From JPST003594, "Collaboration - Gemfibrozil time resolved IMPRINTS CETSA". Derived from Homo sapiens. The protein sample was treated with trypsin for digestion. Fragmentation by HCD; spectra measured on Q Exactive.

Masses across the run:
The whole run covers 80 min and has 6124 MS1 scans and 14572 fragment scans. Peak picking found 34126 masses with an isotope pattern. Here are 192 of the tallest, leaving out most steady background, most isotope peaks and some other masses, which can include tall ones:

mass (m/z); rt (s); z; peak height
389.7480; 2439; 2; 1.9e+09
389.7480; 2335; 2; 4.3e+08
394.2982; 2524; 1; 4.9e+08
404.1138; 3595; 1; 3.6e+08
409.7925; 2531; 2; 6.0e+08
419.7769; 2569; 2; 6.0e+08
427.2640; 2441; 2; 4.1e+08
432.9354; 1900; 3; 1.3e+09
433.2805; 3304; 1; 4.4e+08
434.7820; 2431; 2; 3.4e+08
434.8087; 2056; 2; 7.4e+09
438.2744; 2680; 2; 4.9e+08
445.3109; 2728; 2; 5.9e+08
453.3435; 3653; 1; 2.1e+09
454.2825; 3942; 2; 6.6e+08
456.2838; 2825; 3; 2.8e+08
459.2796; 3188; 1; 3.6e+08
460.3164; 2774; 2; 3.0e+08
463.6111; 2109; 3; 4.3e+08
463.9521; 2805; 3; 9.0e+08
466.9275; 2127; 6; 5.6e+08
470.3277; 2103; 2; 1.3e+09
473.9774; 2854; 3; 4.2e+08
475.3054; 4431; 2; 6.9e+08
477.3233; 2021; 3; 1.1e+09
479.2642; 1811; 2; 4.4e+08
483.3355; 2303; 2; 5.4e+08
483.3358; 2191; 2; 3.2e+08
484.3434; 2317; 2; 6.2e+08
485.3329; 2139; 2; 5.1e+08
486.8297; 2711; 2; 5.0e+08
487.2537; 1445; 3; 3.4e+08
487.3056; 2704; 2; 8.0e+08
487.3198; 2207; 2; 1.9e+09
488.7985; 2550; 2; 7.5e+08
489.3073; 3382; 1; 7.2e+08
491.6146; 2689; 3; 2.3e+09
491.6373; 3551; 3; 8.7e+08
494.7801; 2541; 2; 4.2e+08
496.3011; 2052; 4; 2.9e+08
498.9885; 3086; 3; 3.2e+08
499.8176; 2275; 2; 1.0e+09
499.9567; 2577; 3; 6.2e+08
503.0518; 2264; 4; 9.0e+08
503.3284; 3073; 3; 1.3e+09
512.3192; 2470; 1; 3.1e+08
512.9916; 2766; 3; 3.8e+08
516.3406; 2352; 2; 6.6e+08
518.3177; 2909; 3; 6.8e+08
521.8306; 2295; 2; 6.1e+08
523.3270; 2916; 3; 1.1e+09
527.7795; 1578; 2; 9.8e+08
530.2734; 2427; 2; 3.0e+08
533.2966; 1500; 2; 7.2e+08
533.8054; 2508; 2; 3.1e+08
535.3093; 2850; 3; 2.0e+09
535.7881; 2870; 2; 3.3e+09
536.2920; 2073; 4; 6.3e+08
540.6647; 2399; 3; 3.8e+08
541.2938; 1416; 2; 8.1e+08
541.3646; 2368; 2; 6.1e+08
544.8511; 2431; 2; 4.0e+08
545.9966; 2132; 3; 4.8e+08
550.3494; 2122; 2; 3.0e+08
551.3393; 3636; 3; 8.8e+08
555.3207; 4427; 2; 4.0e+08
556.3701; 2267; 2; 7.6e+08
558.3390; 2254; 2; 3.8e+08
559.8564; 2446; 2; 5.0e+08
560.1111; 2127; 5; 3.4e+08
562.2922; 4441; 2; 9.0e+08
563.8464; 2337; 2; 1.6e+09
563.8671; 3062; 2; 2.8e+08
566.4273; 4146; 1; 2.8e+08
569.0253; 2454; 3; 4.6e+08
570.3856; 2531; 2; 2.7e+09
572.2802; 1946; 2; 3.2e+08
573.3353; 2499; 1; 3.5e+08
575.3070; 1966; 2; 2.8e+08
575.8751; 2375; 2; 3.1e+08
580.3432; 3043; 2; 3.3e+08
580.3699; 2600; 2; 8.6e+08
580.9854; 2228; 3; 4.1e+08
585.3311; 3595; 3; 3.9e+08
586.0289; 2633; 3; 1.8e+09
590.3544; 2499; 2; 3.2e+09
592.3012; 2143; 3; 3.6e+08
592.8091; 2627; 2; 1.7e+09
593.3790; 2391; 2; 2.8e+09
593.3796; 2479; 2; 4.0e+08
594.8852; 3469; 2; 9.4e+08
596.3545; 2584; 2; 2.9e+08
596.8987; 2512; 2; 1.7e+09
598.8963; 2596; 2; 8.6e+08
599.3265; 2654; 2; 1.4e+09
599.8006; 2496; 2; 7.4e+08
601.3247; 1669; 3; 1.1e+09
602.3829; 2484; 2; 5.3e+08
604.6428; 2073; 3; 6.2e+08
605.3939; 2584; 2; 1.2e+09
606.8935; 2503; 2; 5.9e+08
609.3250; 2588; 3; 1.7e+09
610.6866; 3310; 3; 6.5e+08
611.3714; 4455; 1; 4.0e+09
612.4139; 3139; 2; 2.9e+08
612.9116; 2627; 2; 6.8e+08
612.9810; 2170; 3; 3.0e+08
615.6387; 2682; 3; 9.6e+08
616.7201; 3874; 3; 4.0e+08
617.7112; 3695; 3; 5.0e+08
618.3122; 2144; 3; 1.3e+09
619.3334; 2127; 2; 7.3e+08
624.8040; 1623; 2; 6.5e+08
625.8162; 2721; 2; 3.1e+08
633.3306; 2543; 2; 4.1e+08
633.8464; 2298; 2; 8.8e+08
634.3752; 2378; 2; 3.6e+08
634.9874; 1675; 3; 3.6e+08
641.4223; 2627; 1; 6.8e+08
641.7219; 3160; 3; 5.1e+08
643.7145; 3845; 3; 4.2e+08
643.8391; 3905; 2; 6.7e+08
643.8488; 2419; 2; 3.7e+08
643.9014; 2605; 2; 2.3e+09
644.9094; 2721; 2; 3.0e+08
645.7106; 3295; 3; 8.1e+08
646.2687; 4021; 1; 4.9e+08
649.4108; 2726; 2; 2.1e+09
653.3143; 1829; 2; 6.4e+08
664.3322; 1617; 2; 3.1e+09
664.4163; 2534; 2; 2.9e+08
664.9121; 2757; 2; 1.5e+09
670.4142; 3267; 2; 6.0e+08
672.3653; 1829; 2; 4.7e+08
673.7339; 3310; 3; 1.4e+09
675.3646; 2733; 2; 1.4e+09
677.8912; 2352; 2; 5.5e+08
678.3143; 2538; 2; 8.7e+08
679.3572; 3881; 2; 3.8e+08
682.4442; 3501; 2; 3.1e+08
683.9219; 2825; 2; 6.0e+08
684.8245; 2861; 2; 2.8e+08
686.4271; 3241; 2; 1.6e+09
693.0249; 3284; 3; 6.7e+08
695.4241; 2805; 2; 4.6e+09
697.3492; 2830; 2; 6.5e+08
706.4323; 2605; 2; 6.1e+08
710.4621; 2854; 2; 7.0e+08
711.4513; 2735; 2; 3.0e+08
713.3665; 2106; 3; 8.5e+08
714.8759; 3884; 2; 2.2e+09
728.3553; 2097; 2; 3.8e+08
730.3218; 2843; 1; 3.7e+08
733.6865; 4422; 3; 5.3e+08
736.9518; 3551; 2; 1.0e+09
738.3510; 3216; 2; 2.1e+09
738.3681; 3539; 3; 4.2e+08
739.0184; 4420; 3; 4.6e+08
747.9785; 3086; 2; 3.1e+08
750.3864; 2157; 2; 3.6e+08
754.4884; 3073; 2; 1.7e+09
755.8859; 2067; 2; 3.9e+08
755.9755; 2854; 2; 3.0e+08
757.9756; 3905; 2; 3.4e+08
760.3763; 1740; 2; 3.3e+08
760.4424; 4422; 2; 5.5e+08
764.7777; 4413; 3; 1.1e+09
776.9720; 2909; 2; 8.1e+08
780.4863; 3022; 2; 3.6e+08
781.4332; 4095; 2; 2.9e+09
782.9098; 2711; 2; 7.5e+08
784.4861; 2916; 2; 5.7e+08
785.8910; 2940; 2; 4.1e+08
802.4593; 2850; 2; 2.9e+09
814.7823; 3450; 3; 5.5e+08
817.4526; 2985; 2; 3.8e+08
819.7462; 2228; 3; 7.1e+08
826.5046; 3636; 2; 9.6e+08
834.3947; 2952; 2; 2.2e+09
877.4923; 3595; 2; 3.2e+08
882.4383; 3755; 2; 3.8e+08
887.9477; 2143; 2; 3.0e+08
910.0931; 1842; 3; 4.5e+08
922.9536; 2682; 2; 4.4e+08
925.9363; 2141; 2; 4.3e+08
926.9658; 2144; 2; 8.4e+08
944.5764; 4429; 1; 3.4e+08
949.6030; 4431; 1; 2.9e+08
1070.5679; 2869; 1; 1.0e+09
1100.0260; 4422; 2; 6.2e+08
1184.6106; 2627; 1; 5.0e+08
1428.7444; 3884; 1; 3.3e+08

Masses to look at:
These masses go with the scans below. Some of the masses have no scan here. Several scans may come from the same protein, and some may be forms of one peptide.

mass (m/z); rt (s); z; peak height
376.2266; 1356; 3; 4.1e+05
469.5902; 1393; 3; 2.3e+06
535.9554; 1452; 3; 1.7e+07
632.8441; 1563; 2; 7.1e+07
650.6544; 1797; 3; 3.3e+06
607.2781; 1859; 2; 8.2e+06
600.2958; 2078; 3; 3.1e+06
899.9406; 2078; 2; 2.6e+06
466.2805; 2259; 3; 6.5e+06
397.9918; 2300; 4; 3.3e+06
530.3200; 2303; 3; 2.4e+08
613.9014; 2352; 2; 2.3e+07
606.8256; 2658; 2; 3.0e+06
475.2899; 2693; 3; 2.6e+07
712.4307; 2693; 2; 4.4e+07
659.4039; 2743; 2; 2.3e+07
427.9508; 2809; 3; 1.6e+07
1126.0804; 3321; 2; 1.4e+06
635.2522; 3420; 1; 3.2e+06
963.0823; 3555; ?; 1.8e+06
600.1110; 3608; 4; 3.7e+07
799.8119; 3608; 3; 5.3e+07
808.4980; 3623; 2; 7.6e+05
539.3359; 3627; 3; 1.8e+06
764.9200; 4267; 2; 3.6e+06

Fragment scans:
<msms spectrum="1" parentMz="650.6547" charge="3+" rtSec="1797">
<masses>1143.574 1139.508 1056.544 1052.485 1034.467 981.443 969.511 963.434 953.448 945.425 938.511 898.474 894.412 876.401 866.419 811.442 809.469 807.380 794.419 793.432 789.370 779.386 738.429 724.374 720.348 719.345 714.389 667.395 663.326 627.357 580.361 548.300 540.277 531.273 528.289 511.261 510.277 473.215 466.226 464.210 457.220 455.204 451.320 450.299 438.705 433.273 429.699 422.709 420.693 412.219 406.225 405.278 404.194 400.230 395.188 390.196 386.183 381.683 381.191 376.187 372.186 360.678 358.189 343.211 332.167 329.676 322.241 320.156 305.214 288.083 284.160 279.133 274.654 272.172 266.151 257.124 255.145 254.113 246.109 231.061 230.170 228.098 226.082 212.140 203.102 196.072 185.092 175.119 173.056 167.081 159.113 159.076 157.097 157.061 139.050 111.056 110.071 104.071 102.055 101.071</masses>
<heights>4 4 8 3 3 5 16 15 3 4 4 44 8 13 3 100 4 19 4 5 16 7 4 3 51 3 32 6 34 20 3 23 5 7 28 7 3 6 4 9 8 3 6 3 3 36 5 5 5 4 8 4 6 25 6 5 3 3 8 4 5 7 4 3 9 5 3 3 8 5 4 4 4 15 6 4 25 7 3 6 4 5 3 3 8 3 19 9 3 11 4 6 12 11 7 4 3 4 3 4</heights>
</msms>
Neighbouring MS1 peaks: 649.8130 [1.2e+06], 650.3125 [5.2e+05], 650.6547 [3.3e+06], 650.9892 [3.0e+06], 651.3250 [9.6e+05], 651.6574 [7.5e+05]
Peptide call: (tmtpro)-QDDGSSSASPSVQGAPR (prob. 0.99)
Protein: WAS protein family homolog 6 (WASH6P, Q9NQA3)
Fragment annotation:
* 101.071 = imm Q
* 157.097 = internal SP-CO
* 159.076 = internal SA
* 167.081 = internal SP-H2O
* 173.056 = internal DG
* 175.119 = y1
* 185.092 = internal SP
* 228.098 = internal SSA-H2O
* 231.061 = internal DD
* 246.109 = internal SSA
* 255.145 = y2-NH3
* 257.124 = internal QGA
* 266.151 = internal PSV-H2O
* 272.172 = y2
* 284.160 = internal PSV
* 288.083 = internal DDG
* 305.214 = whole tag
* 343.211 = y3
* 372.186 = internal SVQG
* 400.230 = y4
* 405.278 = a1
* 406.225 = y8 2+
* 412.219 = internal PSVQ
* 433.273 = b1
* 511.261 = y5-NH3
* 528.289 = y5
* 531.273 = b2-NH3
* 540.277 = internal PSVQGA
* 548.300 = b2
* 627.357 = y6
* 663.326 = b3
* 714.389 = y7
* 720.348 = b4
* 779.386 = a5
* 789.370 = b5-H2O
* 793.432 = y8-H2O
* 794.419 = y8-NH3
* 807.380 = b5
* 811.442 = y8
* 866.419 = a6
* 876.401 = b6-H2O
* 894.412 = b6
* 898.474 = y9
* 953.448 = a7
* 963.434 = b7-H2O
* 969.511 = y10
* 981.443 = b7
* 1034.467 = b8-H2O
* 1052.485 = b8
* 1056.544 = y11
* 1139.508 = b9
* 1143.574 = y12

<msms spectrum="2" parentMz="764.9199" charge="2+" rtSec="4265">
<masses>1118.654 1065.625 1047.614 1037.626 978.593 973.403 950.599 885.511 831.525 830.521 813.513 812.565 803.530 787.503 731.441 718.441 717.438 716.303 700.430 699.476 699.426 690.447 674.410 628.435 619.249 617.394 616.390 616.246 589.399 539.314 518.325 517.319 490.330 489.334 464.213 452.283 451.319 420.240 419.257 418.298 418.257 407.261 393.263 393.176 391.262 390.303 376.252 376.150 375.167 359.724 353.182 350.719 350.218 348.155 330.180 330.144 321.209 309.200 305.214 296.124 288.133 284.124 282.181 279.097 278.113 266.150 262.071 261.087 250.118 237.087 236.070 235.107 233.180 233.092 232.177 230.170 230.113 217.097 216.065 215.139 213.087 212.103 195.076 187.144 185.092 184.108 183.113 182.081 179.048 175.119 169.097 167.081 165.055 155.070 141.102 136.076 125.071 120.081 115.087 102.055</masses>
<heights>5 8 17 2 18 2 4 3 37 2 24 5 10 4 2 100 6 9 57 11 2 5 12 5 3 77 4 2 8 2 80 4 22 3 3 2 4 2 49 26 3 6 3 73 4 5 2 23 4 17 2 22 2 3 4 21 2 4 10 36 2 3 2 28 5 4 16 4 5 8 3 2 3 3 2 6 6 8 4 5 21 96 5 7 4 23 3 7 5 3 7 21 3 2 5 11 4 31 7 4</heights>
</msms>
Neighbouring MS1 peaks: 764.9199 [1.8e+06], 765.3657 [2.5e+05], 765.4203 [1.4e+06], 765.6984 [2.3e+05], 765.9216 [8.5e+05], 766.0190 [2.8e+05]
Peptide call: (tmtpro)-NVVTIFSAPNY (prob. 0.99)
Protein: Serine/threonine-protein phosphatase 2A catalytic subunit alpha isoform (PPP2CA, P67775) (or a close relative)
Fragment annotation:
* 120.081 = imm F
* 136.076 = imm Y
* 141.102 = internal AP-CO
* 169.097 = internal AP
* 182.081 = y1
* 184.108 = internal PN-CO
* 187.144 = internal TI-CO
* 212.103 = internal PN
* 215.139 = internal TI
* 217.097 = internal FS-H2O
* 235.107 = internal FS
* 278.113 = y2-H2O
* 279.097 = y2-NH3
* 296.124 = y2
* 305.214 = whole tag
* 375.167 = y3-H2O
* 376.150 = y3-NH3
* 391.262 = a1
* 393.176 = y3
* 419.257 = b1
* 464.213 = y4
* 490.330 = a2
* 518.325 = b2
* 589.399 = a3
* 617.394 = b3
* 690.447 = a4
* 700.430 = b4-H2O
* 718.441 = b4
* 803.530 = a5
* 813.513 = b5-H2O
* 831.525 = b5
* 950.599 = a6
* 978.593 = b6
* 1037.626 = a7
* 1047.614 = b7-H2O
* 1065.625 = b7
* 1118.654 = b8-H2O

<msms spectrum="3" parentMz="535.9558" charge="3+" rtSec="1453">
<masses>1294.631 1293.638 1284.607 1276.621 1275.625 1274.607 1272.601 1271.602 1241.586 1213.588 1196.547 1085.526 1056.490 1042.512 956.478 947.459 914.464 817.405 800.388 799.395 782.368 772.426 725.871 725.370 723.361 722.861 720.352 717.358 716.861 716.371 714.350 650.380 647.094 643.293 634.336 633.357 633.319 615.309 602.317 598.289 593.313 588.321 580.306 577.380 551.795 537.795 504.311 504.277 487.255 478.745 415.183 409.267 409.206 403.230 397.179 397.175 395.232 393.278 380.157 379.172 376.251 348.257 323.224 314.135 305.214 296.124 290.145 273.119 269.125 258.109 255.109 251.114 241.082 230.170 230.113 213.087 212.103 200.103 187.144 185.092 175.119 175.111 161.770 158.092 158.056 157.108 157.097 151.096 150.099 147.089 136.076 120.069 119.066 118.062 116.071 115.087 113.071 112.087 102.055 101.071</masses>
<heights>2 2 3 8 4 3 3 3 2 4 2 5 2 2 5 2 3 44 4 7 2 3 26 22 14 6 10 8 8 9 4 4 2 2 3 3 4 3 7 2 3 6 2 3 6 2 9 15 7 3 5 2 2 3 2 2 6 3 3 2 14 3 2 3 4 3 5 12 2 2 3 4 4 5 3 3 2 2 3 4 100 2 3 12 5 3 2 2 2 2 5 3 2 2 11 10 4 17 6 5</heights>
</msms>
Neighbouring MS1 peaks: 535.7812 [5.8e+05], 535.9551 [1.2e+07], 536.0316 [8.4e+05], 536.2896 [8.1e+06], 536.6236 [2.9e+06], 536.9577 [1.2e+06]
Peptide call: (tmtpro)-AQERPSETIDR (prob. 0.99)
Protein: Nucleolar protein 3 (NOL3, O60936)
Fragment annotation:
* 101.071 = imm Q
* 102.055 = imm E
* 112.087 = imm R-NH3
* 157.097 = internal PS-CO
* 157.108 = y1-H2O
* 158.092 = y1-NH3
* 175.119 = y1
* 185.092 = internal PS
* 230.113 = internal QE-CO
* 258.109 = internal QE
* 273.119 = y2-NH3
* 290.145 = y2
* 296.124 = internal PSE-H2O
* 305.214 = whole tag
* 314.135 = internal PSE
* 348.257 = a1
* 376.251 = b1
* 395.232 = b4 2+
* 403.230 = y3
* 409.206 = y7 2+
* 415.183 = internal PSET
* 478.745 = y8-NH3 2+
* 487.255 = y8 2+
* 504.277 = y4
* 504.311 = b2
* 551.795 = b7 2+
* 593.313 = b8-H2O 2+
* 602.317 = b8 2+
* 615.309 = y5-H2O
* 633.319 = y5
* 633.357 = b3
* 643.293 = internal PSETID
* 716.371 = b10 2+
* 720.352 = y6
* 772.426 = b4-NH3
* 799.395 = y7-H2O
* 817.405 = y7
* 956.478 = y8-NH3
* 1085.526 = y9-NH3
* 1213.588 = y10-NH3

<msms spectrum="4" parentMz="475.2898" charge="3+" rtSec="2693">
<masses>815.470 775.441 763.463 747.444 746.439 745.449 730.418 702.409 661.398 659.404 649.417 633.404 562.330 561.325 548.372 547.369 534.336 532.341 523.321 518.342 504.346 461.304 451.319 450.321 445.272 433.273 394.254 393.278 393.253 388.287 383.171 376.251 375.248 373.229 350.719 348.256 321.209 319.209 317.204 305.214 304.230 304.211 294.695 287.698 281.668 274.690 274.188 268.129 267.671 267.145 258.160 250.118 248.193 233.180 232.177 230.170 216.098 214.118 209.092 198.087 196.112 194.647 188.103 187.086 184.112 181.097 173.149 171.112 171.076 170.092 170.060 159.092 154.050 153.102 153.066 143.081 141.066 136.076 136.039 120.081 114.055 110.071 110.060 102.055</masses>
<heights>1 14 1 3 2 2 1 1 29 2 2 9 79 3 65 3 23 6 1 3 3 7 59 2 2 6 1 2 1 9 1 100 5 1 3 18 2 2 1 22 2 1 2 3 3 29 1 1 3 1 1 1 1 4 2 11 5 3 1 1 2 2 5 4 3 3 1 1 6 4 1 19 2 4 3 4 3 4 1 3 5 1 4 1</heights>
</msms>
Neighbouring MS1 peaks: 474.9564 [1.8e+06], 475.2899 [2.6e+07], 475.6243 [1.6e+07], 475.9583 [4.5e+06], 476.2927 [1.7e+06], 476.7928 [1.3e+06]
Peptide call: (tmtpro)-AWVNTPK(tmtpro) (prob. 0.99)
Protein: Peroxiredoxin-1 (PRDX1, Q06830)
Fragment annotation:
* 159.092 = imm W
* 188.103 = internal NT-CO
* 198.087 = internal NT-H2O
* 214.118 = internal VN
* 216.098 = internal NT
* 274.690 = y2 2+
* 305.214 = whole tag
* 348.256 = a1
* 373.229 = y4-H2O 2+
* 376.251 = b1
* 451.319 = y1
* 534.336 = a2
* 548.372 = y2
* 562.330 = b2
* 633.404 = a3
* 649.417 = y3
* 661.398 = b3
* 745.449 = y4-H2O
* 746.439 = y4-NH3
* 747.444 = a4
* 763.463 = y4
* 775.441 = b4

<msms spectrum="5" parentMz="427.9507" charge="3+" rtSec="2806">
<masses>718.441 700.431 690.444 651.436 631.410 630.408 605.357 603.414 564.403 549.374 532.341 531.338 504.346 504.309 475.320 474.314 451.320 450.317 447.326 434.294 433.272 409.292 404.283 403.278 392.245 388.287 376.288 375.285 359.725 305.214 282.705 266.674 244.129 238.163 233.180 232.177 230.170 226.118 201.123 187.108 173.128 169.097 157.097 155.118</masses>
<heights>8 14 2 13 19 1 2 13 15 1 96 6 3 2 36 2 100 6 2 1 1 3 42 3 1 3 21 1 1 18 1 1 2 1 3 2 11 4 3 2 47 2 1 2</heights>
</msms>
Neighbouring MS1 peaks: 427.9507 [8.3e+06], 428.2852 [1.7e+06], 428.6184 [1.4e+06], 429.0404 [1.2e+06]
Peptide call: (tmtpro)-VAGVSLK(tmtpro) (prob. 0.55); else (tmtpro)-VAGSVLK(tmtpro) (prob. 0.20)
The peaks leave doubt about the order of one residue pair.
Fragment annotation for the first candidate:
* 157.097 = internal GV
* 169.097 = internal VS-H2O
* 173.128 = internal SL-CO
* 187.108 = internal VS
* 201.123 = internal SL
* 226.118 = internal GVS-H2O
* 244.129 = internal GVS
* 282.705 = y2 2+
* 305.214 = whole tag
* 376.288 = a1
* 404.283 = b1
* 434.294 = y1-NH3
* 447.326 = a2
* 451.320 = y1
* 475.320 = b2
* 504.346 = a3
* 532.341 = b3
* 564.403 = y2
* 603.414 = a4
* 631.410 = b4
* 651.436 = y3
* 690.444 = a5
* 700.431 = b5-H2O
* 718.441 = b5

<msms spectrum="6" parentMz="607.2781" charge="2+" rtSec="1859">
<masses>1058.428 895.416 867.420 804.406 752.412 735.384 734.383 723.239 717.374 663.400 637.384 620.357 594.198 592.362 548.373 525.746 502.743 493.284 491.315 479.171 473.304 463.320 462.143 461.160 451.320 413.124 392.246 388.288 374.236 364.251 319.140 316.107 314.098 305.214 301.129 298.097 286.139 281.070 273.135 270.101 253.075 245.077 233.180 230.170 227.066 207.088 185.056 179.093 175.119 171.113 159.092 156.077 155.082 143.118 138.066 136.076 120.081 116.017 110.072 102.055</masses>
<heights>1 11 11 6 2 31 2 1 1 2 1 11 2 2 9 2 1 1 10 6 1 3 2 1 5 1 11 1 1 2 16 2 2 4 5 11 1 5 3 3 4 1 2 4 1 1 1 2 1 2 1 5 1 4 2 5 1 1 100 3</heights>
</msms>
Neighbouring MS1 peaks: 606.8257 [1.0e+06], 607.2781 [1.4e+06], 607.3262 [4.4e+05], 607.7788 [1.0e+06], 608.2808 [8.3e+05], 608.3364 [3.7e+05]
Peptide call: (tmtpro)-SVEDC(cam)HY (prob. 0.98)
Protein: Trefoil factor 2 (TFF2, Q03403)
Fragment annotation:
* 102.055 = imm E
* 110.072 = imm H
* 136.076 = imm Y
* 227.066 = internal ED-H2O
* 245.077 = internal ED
* 270.101 = internal C(cam)H-CO
* 298.097 = internal C(cam)H
* 301.129 = y2-H2O
* 305.214 = whole tag
* 319.140 = y2
* 364.251 = a1
* 392.246 = b1
* 413.124 = internal DC(cam)H
* 461.160 = y3-H2O
* 463.320 = a2
* 473.304 = b2-H2O
* 479.171 = y3
* 491.315 = b2
* 592.362 = a3
* 594.198 = y4
* 620.357 = b3
* 717.374 = b4-H2O
* 723.239 = y5
* 735.384 = b4
* 867.420 = a5
* 895.416 = b5

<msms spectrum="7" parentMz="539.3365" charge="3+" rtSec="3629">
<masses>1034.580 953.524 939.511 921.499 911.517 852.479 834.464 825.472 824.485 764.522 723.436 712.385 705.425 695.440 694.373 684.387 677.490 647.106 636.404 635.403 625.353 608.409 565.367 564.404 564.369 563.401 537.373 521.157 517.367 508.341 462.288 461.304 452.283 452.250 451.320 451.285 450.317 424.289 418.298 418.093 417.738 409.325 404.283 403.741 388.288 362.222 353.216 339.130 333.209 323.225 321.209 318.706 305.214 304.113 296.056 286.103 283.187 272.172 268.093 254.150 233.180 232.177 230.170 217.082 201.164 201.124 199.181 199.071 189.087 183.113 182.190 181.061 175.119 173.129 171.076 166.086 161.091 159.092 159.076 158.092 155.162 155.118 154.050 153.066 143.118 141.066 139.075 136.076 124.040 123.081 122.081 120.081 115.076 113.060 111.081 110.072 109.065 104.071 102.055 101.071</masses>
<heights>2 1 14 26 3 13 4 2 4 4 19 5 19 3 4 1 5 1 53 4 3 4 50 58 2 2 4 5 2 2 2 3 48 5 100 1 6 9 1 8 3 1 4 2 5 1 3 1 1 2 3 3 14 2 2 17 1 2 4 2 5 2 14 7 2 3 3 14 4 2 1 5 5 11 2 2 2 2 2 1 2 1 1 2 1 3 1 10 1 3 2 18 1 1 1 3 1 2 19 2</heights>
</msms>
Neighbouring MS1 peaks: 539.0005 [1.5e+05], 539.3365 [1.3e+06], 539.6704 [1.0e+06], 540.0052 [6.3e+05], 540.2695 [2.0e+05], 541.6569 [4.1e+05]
Peptide call: (tmtpro)-FLASESLIK(tmtpro) (prob. 0.99)
Protein: Large ribosomal subunit protein uL1 (RPL10A, P62906)
Fragment annotation:
* 102.055 = imm E
* 120.081 = imm F
* 141.066 = internal AS-H2O
* 159.076 = internal AS
* 173.129 = internal SL-CO
* 183.113 = internal SL-H2O
* 189.087 = internal SE-CO
* 199.071 = internal SE-H2O
* 201.124 = internal SL
* 217.082 = internal SE
* 286.103 = internal SES-H2O
* 304.113 = internal SES
* 305.214 = whole tag
* 424.289 = a1
* 451.320 = y1
* 452.283 = b1
* 537.373 = a2
* 564.404 = y2
* 565.367 = b2
* 608.409 = a3
* 636.404 = b3
* 677.490 = y3
* 695.440 = a4
* 705.425 = b4-H2O
* 723.436 = b4
* 764.522 = y4
* 824.485 = a5
* 834.464 = b5-H2O
* 852.479 = b5
* 911.517 = a6
* 921.499 = b6-H2O
* 939.511 = b6
* 1034.580 = b7-H2O

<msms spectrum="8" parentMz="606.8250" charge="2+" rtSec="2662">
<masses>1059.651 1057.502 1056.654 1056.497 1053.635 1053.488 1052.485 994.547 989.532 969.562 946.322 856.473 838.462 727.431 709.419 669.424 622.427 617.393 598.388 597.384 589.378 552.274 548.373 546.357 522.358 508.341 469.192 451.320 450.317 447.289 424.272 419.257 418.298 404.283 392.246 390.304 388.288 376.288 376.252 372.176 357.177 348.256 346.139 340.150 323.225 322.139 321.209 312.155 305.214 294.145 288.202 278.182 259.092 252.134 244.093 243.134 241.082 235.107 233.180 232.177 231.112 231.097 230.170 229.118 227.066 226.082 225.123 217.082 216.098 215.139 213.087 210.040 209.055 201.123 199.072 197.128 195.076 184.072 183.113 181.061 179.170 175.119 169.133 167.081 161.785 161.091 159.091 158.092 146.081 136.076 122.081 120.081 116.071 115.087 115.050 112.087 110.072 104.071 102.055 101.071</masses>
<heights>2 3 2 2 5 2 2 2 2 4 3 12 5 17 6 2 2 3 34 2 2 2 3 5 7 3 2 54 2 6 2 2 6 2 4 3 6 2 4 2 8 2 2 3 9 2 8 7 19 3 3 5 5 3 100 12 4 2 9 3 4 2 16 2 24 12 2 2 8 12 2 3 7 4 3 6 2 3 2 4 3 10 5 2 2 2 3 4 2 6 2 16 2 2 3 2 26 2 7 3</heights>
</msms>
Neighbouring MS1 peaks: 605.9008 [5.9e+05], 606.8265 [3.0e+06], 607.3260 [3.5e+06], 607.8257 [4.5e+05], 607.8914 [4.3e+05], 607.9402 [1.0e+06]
Peptide call: DQLEEFK(tmtpro) (prob. 0.50); else DQIEEFK(tmtpro) (prob. 0.50)
The sequence fits with Ile and with Leu.
Protein: Myosin light chain 6B (MYL6B, P14649) (or a close relative)
Fragment annotation for the first candidate:
* 101.071 = imm Q
* 102.055 = imm E
* 120.081 = imm F
* 215.139 = internal LE-CO
* 216.098 = a2
* 225.123 = internal LE-H2O
* 226.082 = b2-H2O
* 227.066 = b2-NH3
* 231.097 = internal EE-CO
* 241.082 = internal EE-H2O
* 243.134 = internal LE
* 244.093 = b2
* 259.092 = internal EE
* 305.214 = whole tag
* 340.150 = b3-NH3
* 357.177 = b3
* 372.176 = internal LEE
* 451.320 = y1
* 469.192 = b4-NH3
* 598.388 = y2
* 709.419 = y3-H2O
* 727.431 = y3
* 838.462 = y4-H2O
* 856.473 = y4
* 969.562 = y5

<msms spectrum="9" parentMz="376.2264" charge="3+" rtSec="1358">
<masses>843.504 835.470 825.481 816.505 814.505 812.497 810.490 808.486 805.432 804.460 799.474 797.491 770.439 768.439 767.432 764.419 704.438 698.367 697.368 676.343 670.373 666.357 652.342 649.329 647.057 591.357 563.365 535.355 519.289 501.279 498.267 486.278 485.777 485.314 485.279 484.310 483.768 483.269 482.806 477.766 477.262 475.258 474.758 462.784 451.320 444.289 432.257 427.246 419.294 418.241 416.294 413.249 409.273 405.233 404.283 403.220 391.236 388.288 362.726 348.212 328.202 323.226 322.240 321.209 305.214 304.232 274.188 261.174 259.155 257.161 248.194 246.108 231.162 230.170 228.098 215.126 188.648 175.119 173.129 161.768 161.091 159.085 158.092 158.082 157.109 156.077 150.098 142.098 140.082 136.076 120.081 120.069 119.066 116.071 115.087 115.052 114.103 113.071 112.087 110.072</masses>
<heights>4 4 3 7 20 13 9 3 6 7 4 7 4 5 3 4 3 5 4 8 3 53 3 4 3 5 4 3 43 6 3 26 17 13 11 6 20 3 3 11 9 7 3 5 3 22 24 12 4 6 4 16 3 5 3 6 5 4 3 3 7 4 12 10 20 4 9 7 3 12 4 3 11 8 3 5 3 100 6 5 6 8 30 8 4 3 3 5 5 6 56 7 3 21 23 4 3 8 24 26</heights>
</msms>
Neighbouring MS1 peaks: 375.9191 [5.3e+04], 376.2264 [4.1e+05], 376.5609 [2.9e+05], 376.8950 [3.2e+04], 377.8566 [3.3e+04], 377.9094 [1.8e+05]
Peptide call: (tmtpro)-RFSGTVR (prob. 0.95)
Protein: Large ribosomal subunit protein uL1 (RPL10A, P62906) (or a close relative)
Fragment annotation:
* 112.087 = imm R-NH3
* 120.081 = imm F
* 157.109 = y1-H2O
* 158.092 = y1-NH3
* 175.119 = y1
* 228.098 = internal SGT-H2O
* 231.162 = b1 2+
* 246.108 = internal SGT
* 257.161 = y2-NH3
* 274.188 = y2
* 305.214 = whole tag
* 348.212 = b3 2+
* 418.241 = b5-H2O 2+
* 427.246 = b5 2+
* 432.257 = y4
* 501.279 = y5-H2O
* 519.289 = y5
* 591.357 = b2-NH3
* 649.329 = y6-NH3
* 666.357 = y6
* 835.470 = b5-H2O

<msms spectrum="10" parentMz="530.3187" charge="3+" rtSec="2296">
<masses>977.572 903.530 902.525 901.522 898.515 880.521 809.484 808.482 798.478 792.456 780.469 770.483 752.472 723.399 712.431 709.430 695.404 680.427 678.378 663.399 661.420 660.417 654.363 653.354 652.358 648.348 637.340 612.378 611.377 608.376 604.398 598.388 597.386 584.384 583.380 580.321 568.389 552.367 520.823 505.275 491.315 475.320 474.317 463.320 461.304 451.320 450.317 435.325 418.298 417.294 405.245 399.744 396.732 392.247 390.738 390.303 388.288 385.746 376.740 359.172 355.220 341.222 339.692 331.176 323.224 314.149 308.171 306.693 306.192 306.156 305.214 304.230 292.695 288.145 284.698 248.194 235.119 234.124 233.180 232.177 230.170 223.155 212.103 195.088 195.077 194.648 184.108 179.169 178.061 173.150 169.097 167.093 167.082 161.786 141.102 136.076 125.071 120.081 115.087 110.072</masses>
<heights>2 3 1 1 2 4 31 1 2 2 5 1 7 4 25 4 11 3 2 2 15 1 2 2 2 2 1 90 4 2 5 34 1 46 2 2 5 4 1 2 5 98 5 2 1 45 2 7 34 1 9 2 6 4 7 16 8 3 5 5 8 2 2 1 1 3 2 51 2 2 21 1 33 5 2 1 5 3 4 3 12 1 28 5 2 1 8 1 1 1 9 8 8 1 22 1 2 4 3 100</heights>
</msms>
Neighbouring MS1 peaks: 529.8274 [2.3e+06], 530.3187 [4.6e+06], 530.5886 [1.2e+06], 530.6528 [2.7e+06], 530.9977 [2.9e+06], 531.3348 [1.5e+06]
Peptide call: (tmtpro)-IGHPAPNFK(tmtpro) (prob. 0.99)
Protein: Peroxiredoxin-1 (PRDX1, Q06830)
Fragment annotation:
* 110.072 = imm H
* 120.081 = imm F
* 141.102 = internal PA-CO
* 167.093 = internal GH-CO
* 169.097 = internal PA
* 184.108 = internal PN-CO
* 195.088 = internal GH
* 212.103 = internal PN
* 235.119 = internal HP
* 305.214 = whole tag
* 306.156 = internal HPA
* 306.693 = b3 2+
* 355.220 = b4 2+
* 359.172 = internal PNF
* 390.303 = a1
* 390.738 = b5 2+
* 396.732 = y4-NH3 2+
* 405.245 = y4 2+
* 418.298 = b1
* 451.320 = y1
* 475.320 = b2
* 584.384 = a3
* 598.388 = y2
* 612.378 = b3
* 695.404 = y3-NH3
* 709.430 = b4
* 712.431 = y3
* 752.472 = a5
* 780.469 = b5
* 792.456 = y4-NH3
* 809.484 = y4
* 880.521 = y5
* 977.572 = y6

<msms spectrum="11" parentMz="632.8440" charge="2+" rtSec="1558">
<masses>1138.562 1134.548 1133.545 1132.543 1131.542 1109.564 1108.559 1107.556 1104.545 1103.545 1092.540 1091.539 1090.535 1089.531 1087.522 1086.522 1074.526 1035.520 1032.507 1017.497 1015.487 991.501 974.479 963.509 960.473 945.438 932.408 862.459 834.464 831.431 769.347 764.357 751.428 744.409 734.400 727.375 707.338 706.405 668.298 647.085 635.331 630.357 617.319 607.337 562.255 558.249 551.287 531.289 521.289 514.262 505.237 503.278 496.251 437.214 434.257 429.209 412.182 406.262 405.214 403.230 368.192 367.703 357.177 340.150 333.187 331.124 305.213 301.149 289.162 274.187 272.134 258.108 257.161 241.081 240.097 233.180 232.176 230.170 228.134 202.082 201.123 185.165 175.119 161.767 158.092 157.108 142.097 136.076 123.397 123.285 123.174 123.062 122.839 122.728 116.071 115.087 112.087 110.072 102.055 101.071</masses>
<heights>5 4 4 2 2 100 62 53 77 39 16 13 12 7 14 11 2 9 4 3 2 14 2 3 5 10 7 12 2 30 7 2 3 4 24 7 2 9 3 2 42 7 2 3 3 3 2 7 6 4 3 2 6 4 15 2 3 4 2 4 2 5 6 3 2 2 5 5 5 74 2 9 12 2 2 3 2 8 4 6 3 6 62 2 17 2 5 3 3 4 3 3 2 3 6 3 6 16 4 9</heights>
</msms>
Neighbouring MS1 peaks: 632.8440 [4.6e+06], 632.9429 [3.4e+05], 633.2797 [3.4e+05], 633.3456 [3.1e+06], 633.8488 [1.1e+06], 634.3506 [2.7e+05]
Peptide call: (tmtpro)-ESNVQEVR (prob. 0.99)
Protein: Serine/threonine-protein phosphatase 2A catalytic subunit alpha isoform (PPP2CA, P67775) (or a close relative)
Fragment annotation:
* 101.071 = imm Q
* 102.055 = imm E
* 112.087 = imm R-NH3
* 157.108 = y1-H2O
* 158.092 = y1-NH3
* 175.119 = y1
* 257.161 = y2-NH3
* 274.187 = y2
* 301.149 = internal SNV
* 305.213 = whole tag
* 357.177 = internal VQE
* 403.230 = y3
* 406.262 = a1
* 429.209 = internal SNVQ
* 434.257 = b1
* 503.278 = b2-H2O
* 514.262 = y4-NH3
* 521.289 = b2
* 531.289 = y4
* 607.337 = a3
* 617.319 = b3-H2O
* 630.357 = y5
* 635.331 = b3
* 706.405 = a4
* 727.375 = y6-NH3
* 734.400 = b4
* 831.431 = y7
* 834.464 = a5
* 862.459 = b5
* 963.509 = a6
* 974.479 = b6-NH3
* 991.501 = b6

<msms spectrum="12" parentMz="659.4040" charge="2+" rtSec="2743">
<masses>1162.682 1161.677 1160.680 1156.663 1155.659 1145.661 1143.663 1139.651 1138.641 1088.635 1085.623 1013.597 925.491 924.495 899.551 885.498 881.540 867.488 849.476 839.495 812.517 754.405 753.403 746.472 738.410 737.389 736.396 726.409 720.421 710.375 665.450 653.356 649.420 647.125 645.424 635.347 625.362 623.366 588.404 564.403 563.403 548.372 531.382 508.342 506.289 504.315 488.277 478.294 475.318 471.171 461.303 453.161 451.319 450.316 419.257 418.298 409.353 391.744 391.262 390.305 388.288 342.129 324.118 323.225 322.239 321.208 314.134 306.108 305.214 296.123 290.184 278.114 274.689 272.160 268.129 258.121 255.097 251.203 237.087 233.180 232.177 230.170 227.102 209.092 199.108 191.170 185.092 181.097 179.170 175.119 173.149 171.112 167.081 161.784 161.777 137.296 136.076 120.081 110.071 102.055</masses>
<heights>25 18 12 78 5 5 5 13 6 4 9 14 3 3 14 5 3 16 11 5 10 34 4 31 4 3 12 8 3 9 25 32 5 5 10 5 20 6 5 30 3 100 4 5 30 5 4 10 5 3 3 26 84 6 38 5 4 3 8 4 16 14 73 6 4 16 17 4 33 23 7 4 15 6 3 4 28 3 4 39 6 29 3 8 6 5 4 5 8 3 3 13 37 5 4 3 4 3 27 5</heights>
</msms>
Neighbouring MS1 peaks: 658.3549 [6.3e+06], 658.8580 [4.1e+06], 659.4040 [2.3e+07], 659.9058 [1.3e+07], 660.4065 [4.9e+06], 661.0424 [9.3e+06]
Peptide call: unknown

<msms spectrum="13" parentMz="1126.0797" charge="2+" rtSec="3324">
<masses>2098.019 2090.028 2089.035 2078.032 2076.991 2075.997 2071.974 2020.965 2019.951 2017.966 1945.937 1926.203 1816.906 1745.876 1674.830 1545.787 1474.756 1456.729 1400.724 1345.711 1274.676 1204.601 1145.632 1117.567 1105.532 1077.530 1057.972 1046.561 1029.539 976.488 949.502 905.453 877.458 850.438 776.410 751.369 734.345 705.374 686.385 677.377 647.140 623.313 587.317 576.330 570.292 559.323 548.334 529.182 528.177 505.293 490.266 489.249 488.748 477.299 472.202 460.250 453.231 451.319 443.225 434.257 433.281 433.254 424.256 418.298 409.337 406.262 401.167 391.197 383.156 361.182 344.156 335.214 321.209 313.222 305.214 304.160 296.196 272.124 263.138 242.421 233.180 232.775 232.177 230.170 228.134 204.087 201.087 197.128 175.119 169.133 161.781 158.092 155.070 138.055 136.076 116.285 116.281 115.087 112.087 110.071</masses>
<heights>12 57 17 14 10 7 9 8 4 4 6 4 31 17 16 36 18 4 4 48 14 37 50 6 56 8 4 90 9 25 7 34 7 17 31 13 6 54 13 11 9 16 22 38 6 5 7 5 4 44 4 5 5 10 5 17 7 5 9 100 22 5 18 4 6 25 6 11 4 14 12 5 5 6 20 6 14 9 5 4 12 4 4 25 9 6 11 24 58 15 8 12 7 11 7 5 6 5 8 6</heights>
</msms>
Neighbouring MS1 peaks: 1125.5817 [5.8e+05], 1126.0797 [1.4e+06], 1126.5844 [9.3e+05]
Peptide call: (tmtpro)-EAAEAEAEVPVVQYVGER picked at isotope +1 (prob. 0.99)
Protein: RCC1-like G exchanging factor-like protein (RCC1L, Q96I51)
Fragment annotation:
* 112.087 = imm R-NH3
* 136.076 = imm Y
* 158.092 = y1-NH3
* 169.133 = internal VP-CO
* 175.119 = y1
* 197.128 = internal VP
* 201.087 = internal AE
* 228.134 = internal VQ
* 263.138 = internal YV
* 272.124 = internal AAE
* 296.196 = internal VPV
* 304.160 = y2
* 305.214 = whole tag
* 344.156 = y3-NH3
* 361.182 = y3
* 391.197 = internal VQY
* 401.167 = internal AEAE
* 406.262 = a1
* 424.256 = internal PVVQ
* 434.257 = b1
* 443.225 = y4-NH3
* 460.250 = y4
* 477.299 = a2
* 490.266 = internal VVQY
* 505.293 = b2
* 548.334 = a3
* 576.330 = b3
* 587.317 = internal PVVQY
* 623.313 = y5
* 677.377 = a4
* 686.385 = internal PVVQYV
* 705.374 = b4
* 734.345 = y6-NH3
* 751.369 = y6
* 776.410 = b5
* 850.438 = y7
* 877.458 = a6
* 905.453 = b6
* 949.502 = y8
* 976.488 = b7
* 1029.539 = y9-NH3
* 1046.561 = y9
* 1077.530 = a8
* 1105.532 = b8
* 1145.632 = y10
* 1204.601 = b9
* 1274.676 = y11
* 1345.711 = y12
* 1400.724 = b11
* 1456.729 = y13-H2O
* 1474.756 = y13
* 1545.787 = y14
* 1674.830 = y15
* 1745.876 = y16
* 1816.906 = y17

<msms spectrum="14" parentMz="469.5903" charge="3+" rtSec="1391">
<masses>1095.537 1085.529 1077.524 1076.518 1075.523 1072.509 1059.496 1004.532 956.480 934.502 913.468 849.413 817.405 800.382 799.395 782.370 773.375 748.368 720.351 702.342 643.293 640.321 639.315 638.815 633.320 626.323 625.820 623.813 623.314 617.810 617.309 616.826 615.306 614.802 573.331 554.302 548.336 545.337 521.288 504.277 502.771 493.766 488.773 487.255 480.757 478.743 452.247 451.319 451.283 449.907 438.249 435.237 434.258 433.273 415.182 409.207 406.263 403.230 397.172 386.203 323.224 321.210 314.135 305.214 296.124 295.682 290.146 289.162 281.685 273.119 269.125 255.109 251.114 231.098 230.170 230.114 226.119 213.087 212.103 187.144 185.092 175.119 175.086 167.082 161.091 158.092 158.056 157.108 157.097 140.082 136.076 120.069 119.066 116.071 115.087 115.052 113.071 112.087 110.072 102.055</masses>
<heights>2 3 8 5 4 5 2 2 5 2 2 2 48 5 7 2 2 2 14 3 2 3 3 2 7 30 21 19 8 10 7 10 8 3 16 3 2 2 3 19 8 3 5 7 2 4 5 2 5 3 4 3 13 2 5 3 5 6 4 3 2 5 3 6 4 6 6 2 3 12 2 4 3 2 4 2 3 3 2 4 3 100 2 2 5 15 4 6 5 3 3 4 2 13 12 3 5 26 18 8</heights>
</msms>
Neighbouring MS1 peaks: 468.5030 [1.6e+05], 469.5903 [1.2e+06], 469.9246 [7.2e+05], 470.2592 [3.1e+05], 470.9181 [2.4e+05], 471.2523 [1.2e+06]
Relative to scan 3, the neutral mass is about 199.10 Da lighter. Recurring here: that scan's y2, y3, y4, y5, y6, y7, y7 2+ and y8 2+. Moved by the same mass, divided by the ion's charge: that scan's b3 to 434.258 (b1 here), b4 2+ to 295.682 (b2 2+ here), b7 2+ to 452.247 (b5 2+ here), b8 2+ to 502.771 (b6 2+ here), b10 2+ to 616.826 (b8 2+ here).
Peptide call: (tmtpro)-ERPSETIDR (prob. 0.99)
Protein: Nucleolar protein 3 (NOL3, O60936)
Fragment annotation:
* 102.055 = imm E
* 112.087 = imm R-NH3
* 157.097 = internal PS-CO
* 157.108 = y1-H2O
* 158.092 = y1-NH3
* 167.082 = internal PS-H2O
* 175.119 = y1
* 185.092 = internal PS
* 213.087 = internal ET-H2O
* 231.098 = internal ET
* 273.119 = y2-NH3
* 290.146 = y2
* 295.682 = b2 2+
* 296.124 = internal PSE-H2O
* 305.214 = whole tag
* 314.135 = internal PSE
* 386.203 = y3-NH3
* 403.230 = y3
* 406.263 = a1
* 409.207 = y7 2+
* 415.182 = internal PSET
* 434.258 = b1
* 452.247 = b5 2+
* 478.743 = y8-NH3 2+
* 487.255 = y8 2+
* 493.766 = b6-H2O 2+
* 502.771 = b6 2+
* 504.277 = y4
* 573.331 = b2-NH3
* 615.306 = y5-H2O
* 616.826 = b8 2+
* 633.320 = y5
* 643.293 = internal PSETID
* 702.342 = y6-H2O
* 720.351 = y6
* 799.395 = y7-H2O
* 800.382 = y7-NH3
* 817.405 = y7
* 956.480 = y8-NH3
* 1004.532 = b6

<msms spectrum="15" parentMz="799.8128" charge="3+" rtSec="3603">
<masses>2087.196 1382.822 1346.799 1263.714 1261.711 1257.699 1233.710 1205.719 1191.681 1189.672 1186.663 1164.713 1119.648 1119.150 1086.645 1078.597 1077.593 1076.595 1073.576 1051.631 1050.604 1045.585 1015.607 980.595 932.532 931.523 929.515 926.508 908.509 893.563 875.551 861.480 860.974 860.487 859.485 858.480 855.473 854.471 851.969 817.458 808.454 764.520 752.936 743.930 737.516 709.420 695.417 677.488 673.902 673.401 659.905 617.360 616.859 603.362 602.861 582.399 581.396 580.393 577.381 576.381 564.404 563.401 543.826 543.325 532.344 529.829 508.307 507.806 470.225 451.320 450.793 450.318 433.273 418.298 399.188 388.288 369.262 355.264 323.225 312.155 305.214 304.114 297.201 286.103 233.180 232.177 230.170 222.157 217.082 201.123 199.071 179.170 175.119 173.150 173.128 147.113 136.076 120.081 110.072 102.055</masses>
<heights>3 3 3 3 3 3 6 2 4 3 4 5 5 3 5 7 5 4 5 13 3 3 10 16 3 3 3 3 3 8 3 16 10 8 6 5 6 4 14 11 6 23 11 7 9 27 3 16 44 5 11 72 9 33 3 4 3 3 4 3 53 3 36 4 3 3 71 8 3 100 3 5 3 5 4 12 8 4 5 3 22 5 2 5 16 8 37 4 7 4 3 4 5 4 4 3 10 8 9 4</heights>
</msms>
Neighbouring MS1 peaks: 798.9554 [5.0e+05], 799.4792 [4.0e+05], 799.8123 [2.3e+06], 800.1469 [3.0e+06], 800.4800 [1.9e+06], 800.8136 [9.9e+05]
Compared with scan 7, the neutral mass is about 781.43 Da heavier. Shared peaks include that scan's y1, y2, y3 and y4. Moved by the same mass: scan 7's b1 to 1233.710 (b5 here), b2 to 1346.799 (b6 here).
Peptide call: (tmtpro)-K(tmtpro)YDAFLASESLIK(tmtpro) (prob. 0.99)
Protein: Large ribosomal subunit protein uL1 (RPL10A, P62906)
Fragment annotation:
* 102.055 = imm E
* 120.081 = imm F
* 136.076 = imm Y
* 173.128 = internal SL-CO
* 199.071 = internal SE-H2O
* 201.123 = internal SL
* 217.082 = internal SE
* 286.103 = internal SES-H2O
* 304.114 = internal SES
* 305.214 = whole tag
* 369.262 = b1 2+
* 450.793 = b2 2+
* 451.320 = y1
* 508.307 = b3 2+
* 543.826 = b4 2+
* 564.404 = y2
* 617.360 = b5 2+
* 673.902 = b6 2+
* 677.488 = y3
* 709.420 = b7 2+
* 737.516 = b1
* 743.930 = b8-H2O 2+
* 752.936 = b8 2+
* 764.520 = y4
* 808.454 = b9-H2O 2+
* 817.458 = b9 2+
* 851.969 = b10-H2O 2+
* 860.974 = b10 2+
* 861.480 = b10 2+ M+1
* 875.551 = y5-H2O
* 893.563 = y5
* 908.509 = b11-H2O 2+
* 980.595 = y6
* 1015.607 = b3
* 1051.631 = y7
* 1086.645 = b4
* 1164.713 = y8
* 1205.719 = a5
* 1233.710 = b5
* 1346.799 = b6
* 1382.822 = y10

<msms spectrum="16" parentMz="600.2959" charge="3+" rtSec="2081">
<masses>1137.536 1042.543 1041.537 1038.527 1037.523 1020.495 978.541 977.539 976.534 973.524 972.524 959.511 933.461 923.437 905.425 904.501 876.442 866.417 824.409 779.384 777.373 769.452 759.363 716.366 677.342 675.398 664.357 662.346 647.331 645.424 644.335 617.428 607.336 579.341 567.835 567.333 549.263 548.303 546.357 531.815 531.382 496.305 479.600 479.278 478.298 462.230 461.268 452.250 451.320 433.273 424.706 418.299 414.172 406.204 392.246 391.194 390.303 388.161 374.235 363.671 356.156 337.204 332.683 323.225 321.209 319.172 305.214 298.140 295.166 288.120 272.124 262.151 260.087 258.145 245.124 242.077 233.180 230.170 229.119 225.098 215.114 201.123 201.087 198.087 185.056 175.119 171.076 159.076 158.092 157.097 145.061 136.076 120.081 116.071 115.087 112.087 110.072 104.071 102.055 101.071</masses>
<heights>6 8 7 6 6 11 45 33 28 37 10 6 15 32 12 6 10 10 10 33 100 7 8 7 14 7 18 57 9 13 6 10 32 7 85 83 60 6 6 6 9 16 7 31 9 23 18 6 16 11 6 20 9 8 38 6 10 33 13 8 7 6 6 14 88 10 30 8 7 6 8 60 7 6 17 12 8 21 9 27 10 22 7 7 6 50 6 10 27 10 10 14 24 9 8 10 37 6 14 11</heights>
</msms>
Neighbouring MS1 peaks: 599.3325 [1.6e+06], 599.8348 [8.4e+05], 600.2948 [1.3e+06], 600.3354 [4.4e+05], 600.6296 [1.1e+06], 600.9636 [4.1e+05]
Peptide call: (tmtpro)-SSQGDSGVDLSAESR (prob. 0.99)
Protein: Protein PRRC2B (PRRC2B, Q5JSZ5)
Fragment annotation:
* 101.071 = imm Q
* 102.055 = imm E
* 112.087 = imm R-NH3
* 158.092 = y1-NH3
* 175.119 = y1
* 242.077 = internal GDS-H2O
* 245.124 = y2-NH3
* 260.087 = internal GDS
* 262.151 = y2
* 272.124 = internal GVD
* 288.120 = internal SAE
* 305.214 = whole tag
* 391.194 = y3
* 392.246 = b1
* 461.268 = b2-H2O
* 462.230 = y4
* 479.278 = b2
* 549.263 = y5
* 579.341 = a3
* 607.336 = b3
* 644.335 = y6-H2O
* 647.331 = b4-NH3
* 662.346 = y6
* 664.357 = b4
* 759.363 = y7-H2O
* 777.373 = y7
* 779.384 = b5
* 866.417 = b6
* 876.442 = y8
* 905.425 = b7-H2O
* 923.437 = b7
* 933.461 = y9
* 1020.495 = y10
* 1137.536 = b9

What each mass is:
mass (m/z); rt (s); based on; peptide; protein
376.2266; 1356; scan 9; (tmtpro)-RFSGTVR; RPL10A (or a close relative)
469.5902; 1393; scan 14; (tmtpro)-ERPSETIDR; NOL3
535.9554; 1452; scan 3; (tmtpro)-AQERPSETIDR; NOL3
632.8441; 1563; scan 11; (tmtpro)-ESNVQEVR; PPP2CA (or a close relative)
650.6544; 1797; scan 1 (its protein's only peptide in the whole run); (tmtpro)-QDDGSSSASPSVQGAPR; WASH6P (rests on one peptide)
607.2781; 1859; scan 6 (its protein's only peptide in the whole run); (tmtpro)-SVEDC(cam)HY; TFF2 (rests on one peptide)
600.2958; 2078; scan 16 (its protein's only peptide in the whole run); (tmtpro)-SSQGDSGVDLSAESR; PRRC2B (rests on one peptide)
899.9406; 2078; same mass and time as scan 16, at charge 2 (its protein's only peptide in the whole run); (tmtpro)-SSQGDSGVDLSAESR; PRRC2B (rests on one peptide)
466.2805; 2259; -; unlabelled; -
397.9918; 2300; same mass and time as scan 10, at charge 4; (tmtpro)-IGHPAPNFK(tmtpro); PRDX1
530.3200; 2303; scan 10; (tmtpro)-IGHPAPNFK(tmtpro); PRDX1
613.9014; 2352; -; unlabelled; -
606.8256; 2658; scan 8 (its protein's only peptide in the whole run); DQLEEFK(tmtpro) (I or L uncertain); MYL6B (or a close relative) (rests on one peptide)
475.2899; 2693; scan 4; (tmtpro)-AWVNTPK(tmtpro); PRDX1
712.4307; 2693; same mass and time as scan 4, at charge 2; (tmtpro)-AWVNTPK(tmtpro); PRDX1
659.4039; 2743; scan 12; unlabelled; -
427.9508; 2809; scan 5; (tmtpro)-VAGVSLK(tmtpro) (uncertain); -
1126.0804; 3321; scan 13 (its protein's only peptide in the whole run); (tmtpro)-EAAEAEAEVPVVQYVGER picked at isotope +1; RCC1L (rests on one peptide)
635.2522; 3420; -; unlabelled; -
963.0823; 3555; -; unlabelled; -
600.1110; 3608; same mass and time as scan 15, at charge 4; (tmtpro)-K(tmtpro)YDAFLASESLIK(tmtpro); RPL10A
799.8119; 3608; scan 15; (tmtpro)-K(tmtpro)YDAFLASESLIK(tmtpro); RPL10A
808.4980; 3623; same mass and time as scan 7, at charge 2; (tmtpro)-FLASESLIK(tmtpro); RPL10A
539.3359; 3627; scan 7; (tmtpro)-FLASESLIK(tmtpro); RPL10A
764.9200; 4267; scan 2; (tmtpro)-NVVTIFSAPNY; PPP2CA (or a close relative)

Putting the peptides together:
- Scans 2 and 11: 2 peptides of Serine/threonine-protein phosphatase 2A catalytic subunit alpha isoform (PPP2CA, P67775). These scans cover residues 42-49 and 255-265 of its 309 residues. Each could also come from a close relative.
- Scans 3 and 14: 2 peptides of Nucleolar protein 3 (NOL3, O60936). These scans cover residues 4-14 of its 208 residues.
- Scans 4 and 10: 2 peptides of Peroxiredoxin-1 (PRDX1, Q06830). These scans cover residues 8-16 and 86-92 of its 199 residues.
- Scans 7, 9 and 15: 3 peptides of Large ribosomal subunit protein uL1 (RPL10A, P62906). These scans cover residues 48-54 and 106-118 of its 217 residues. 1 of the peptides could also come from a close relative.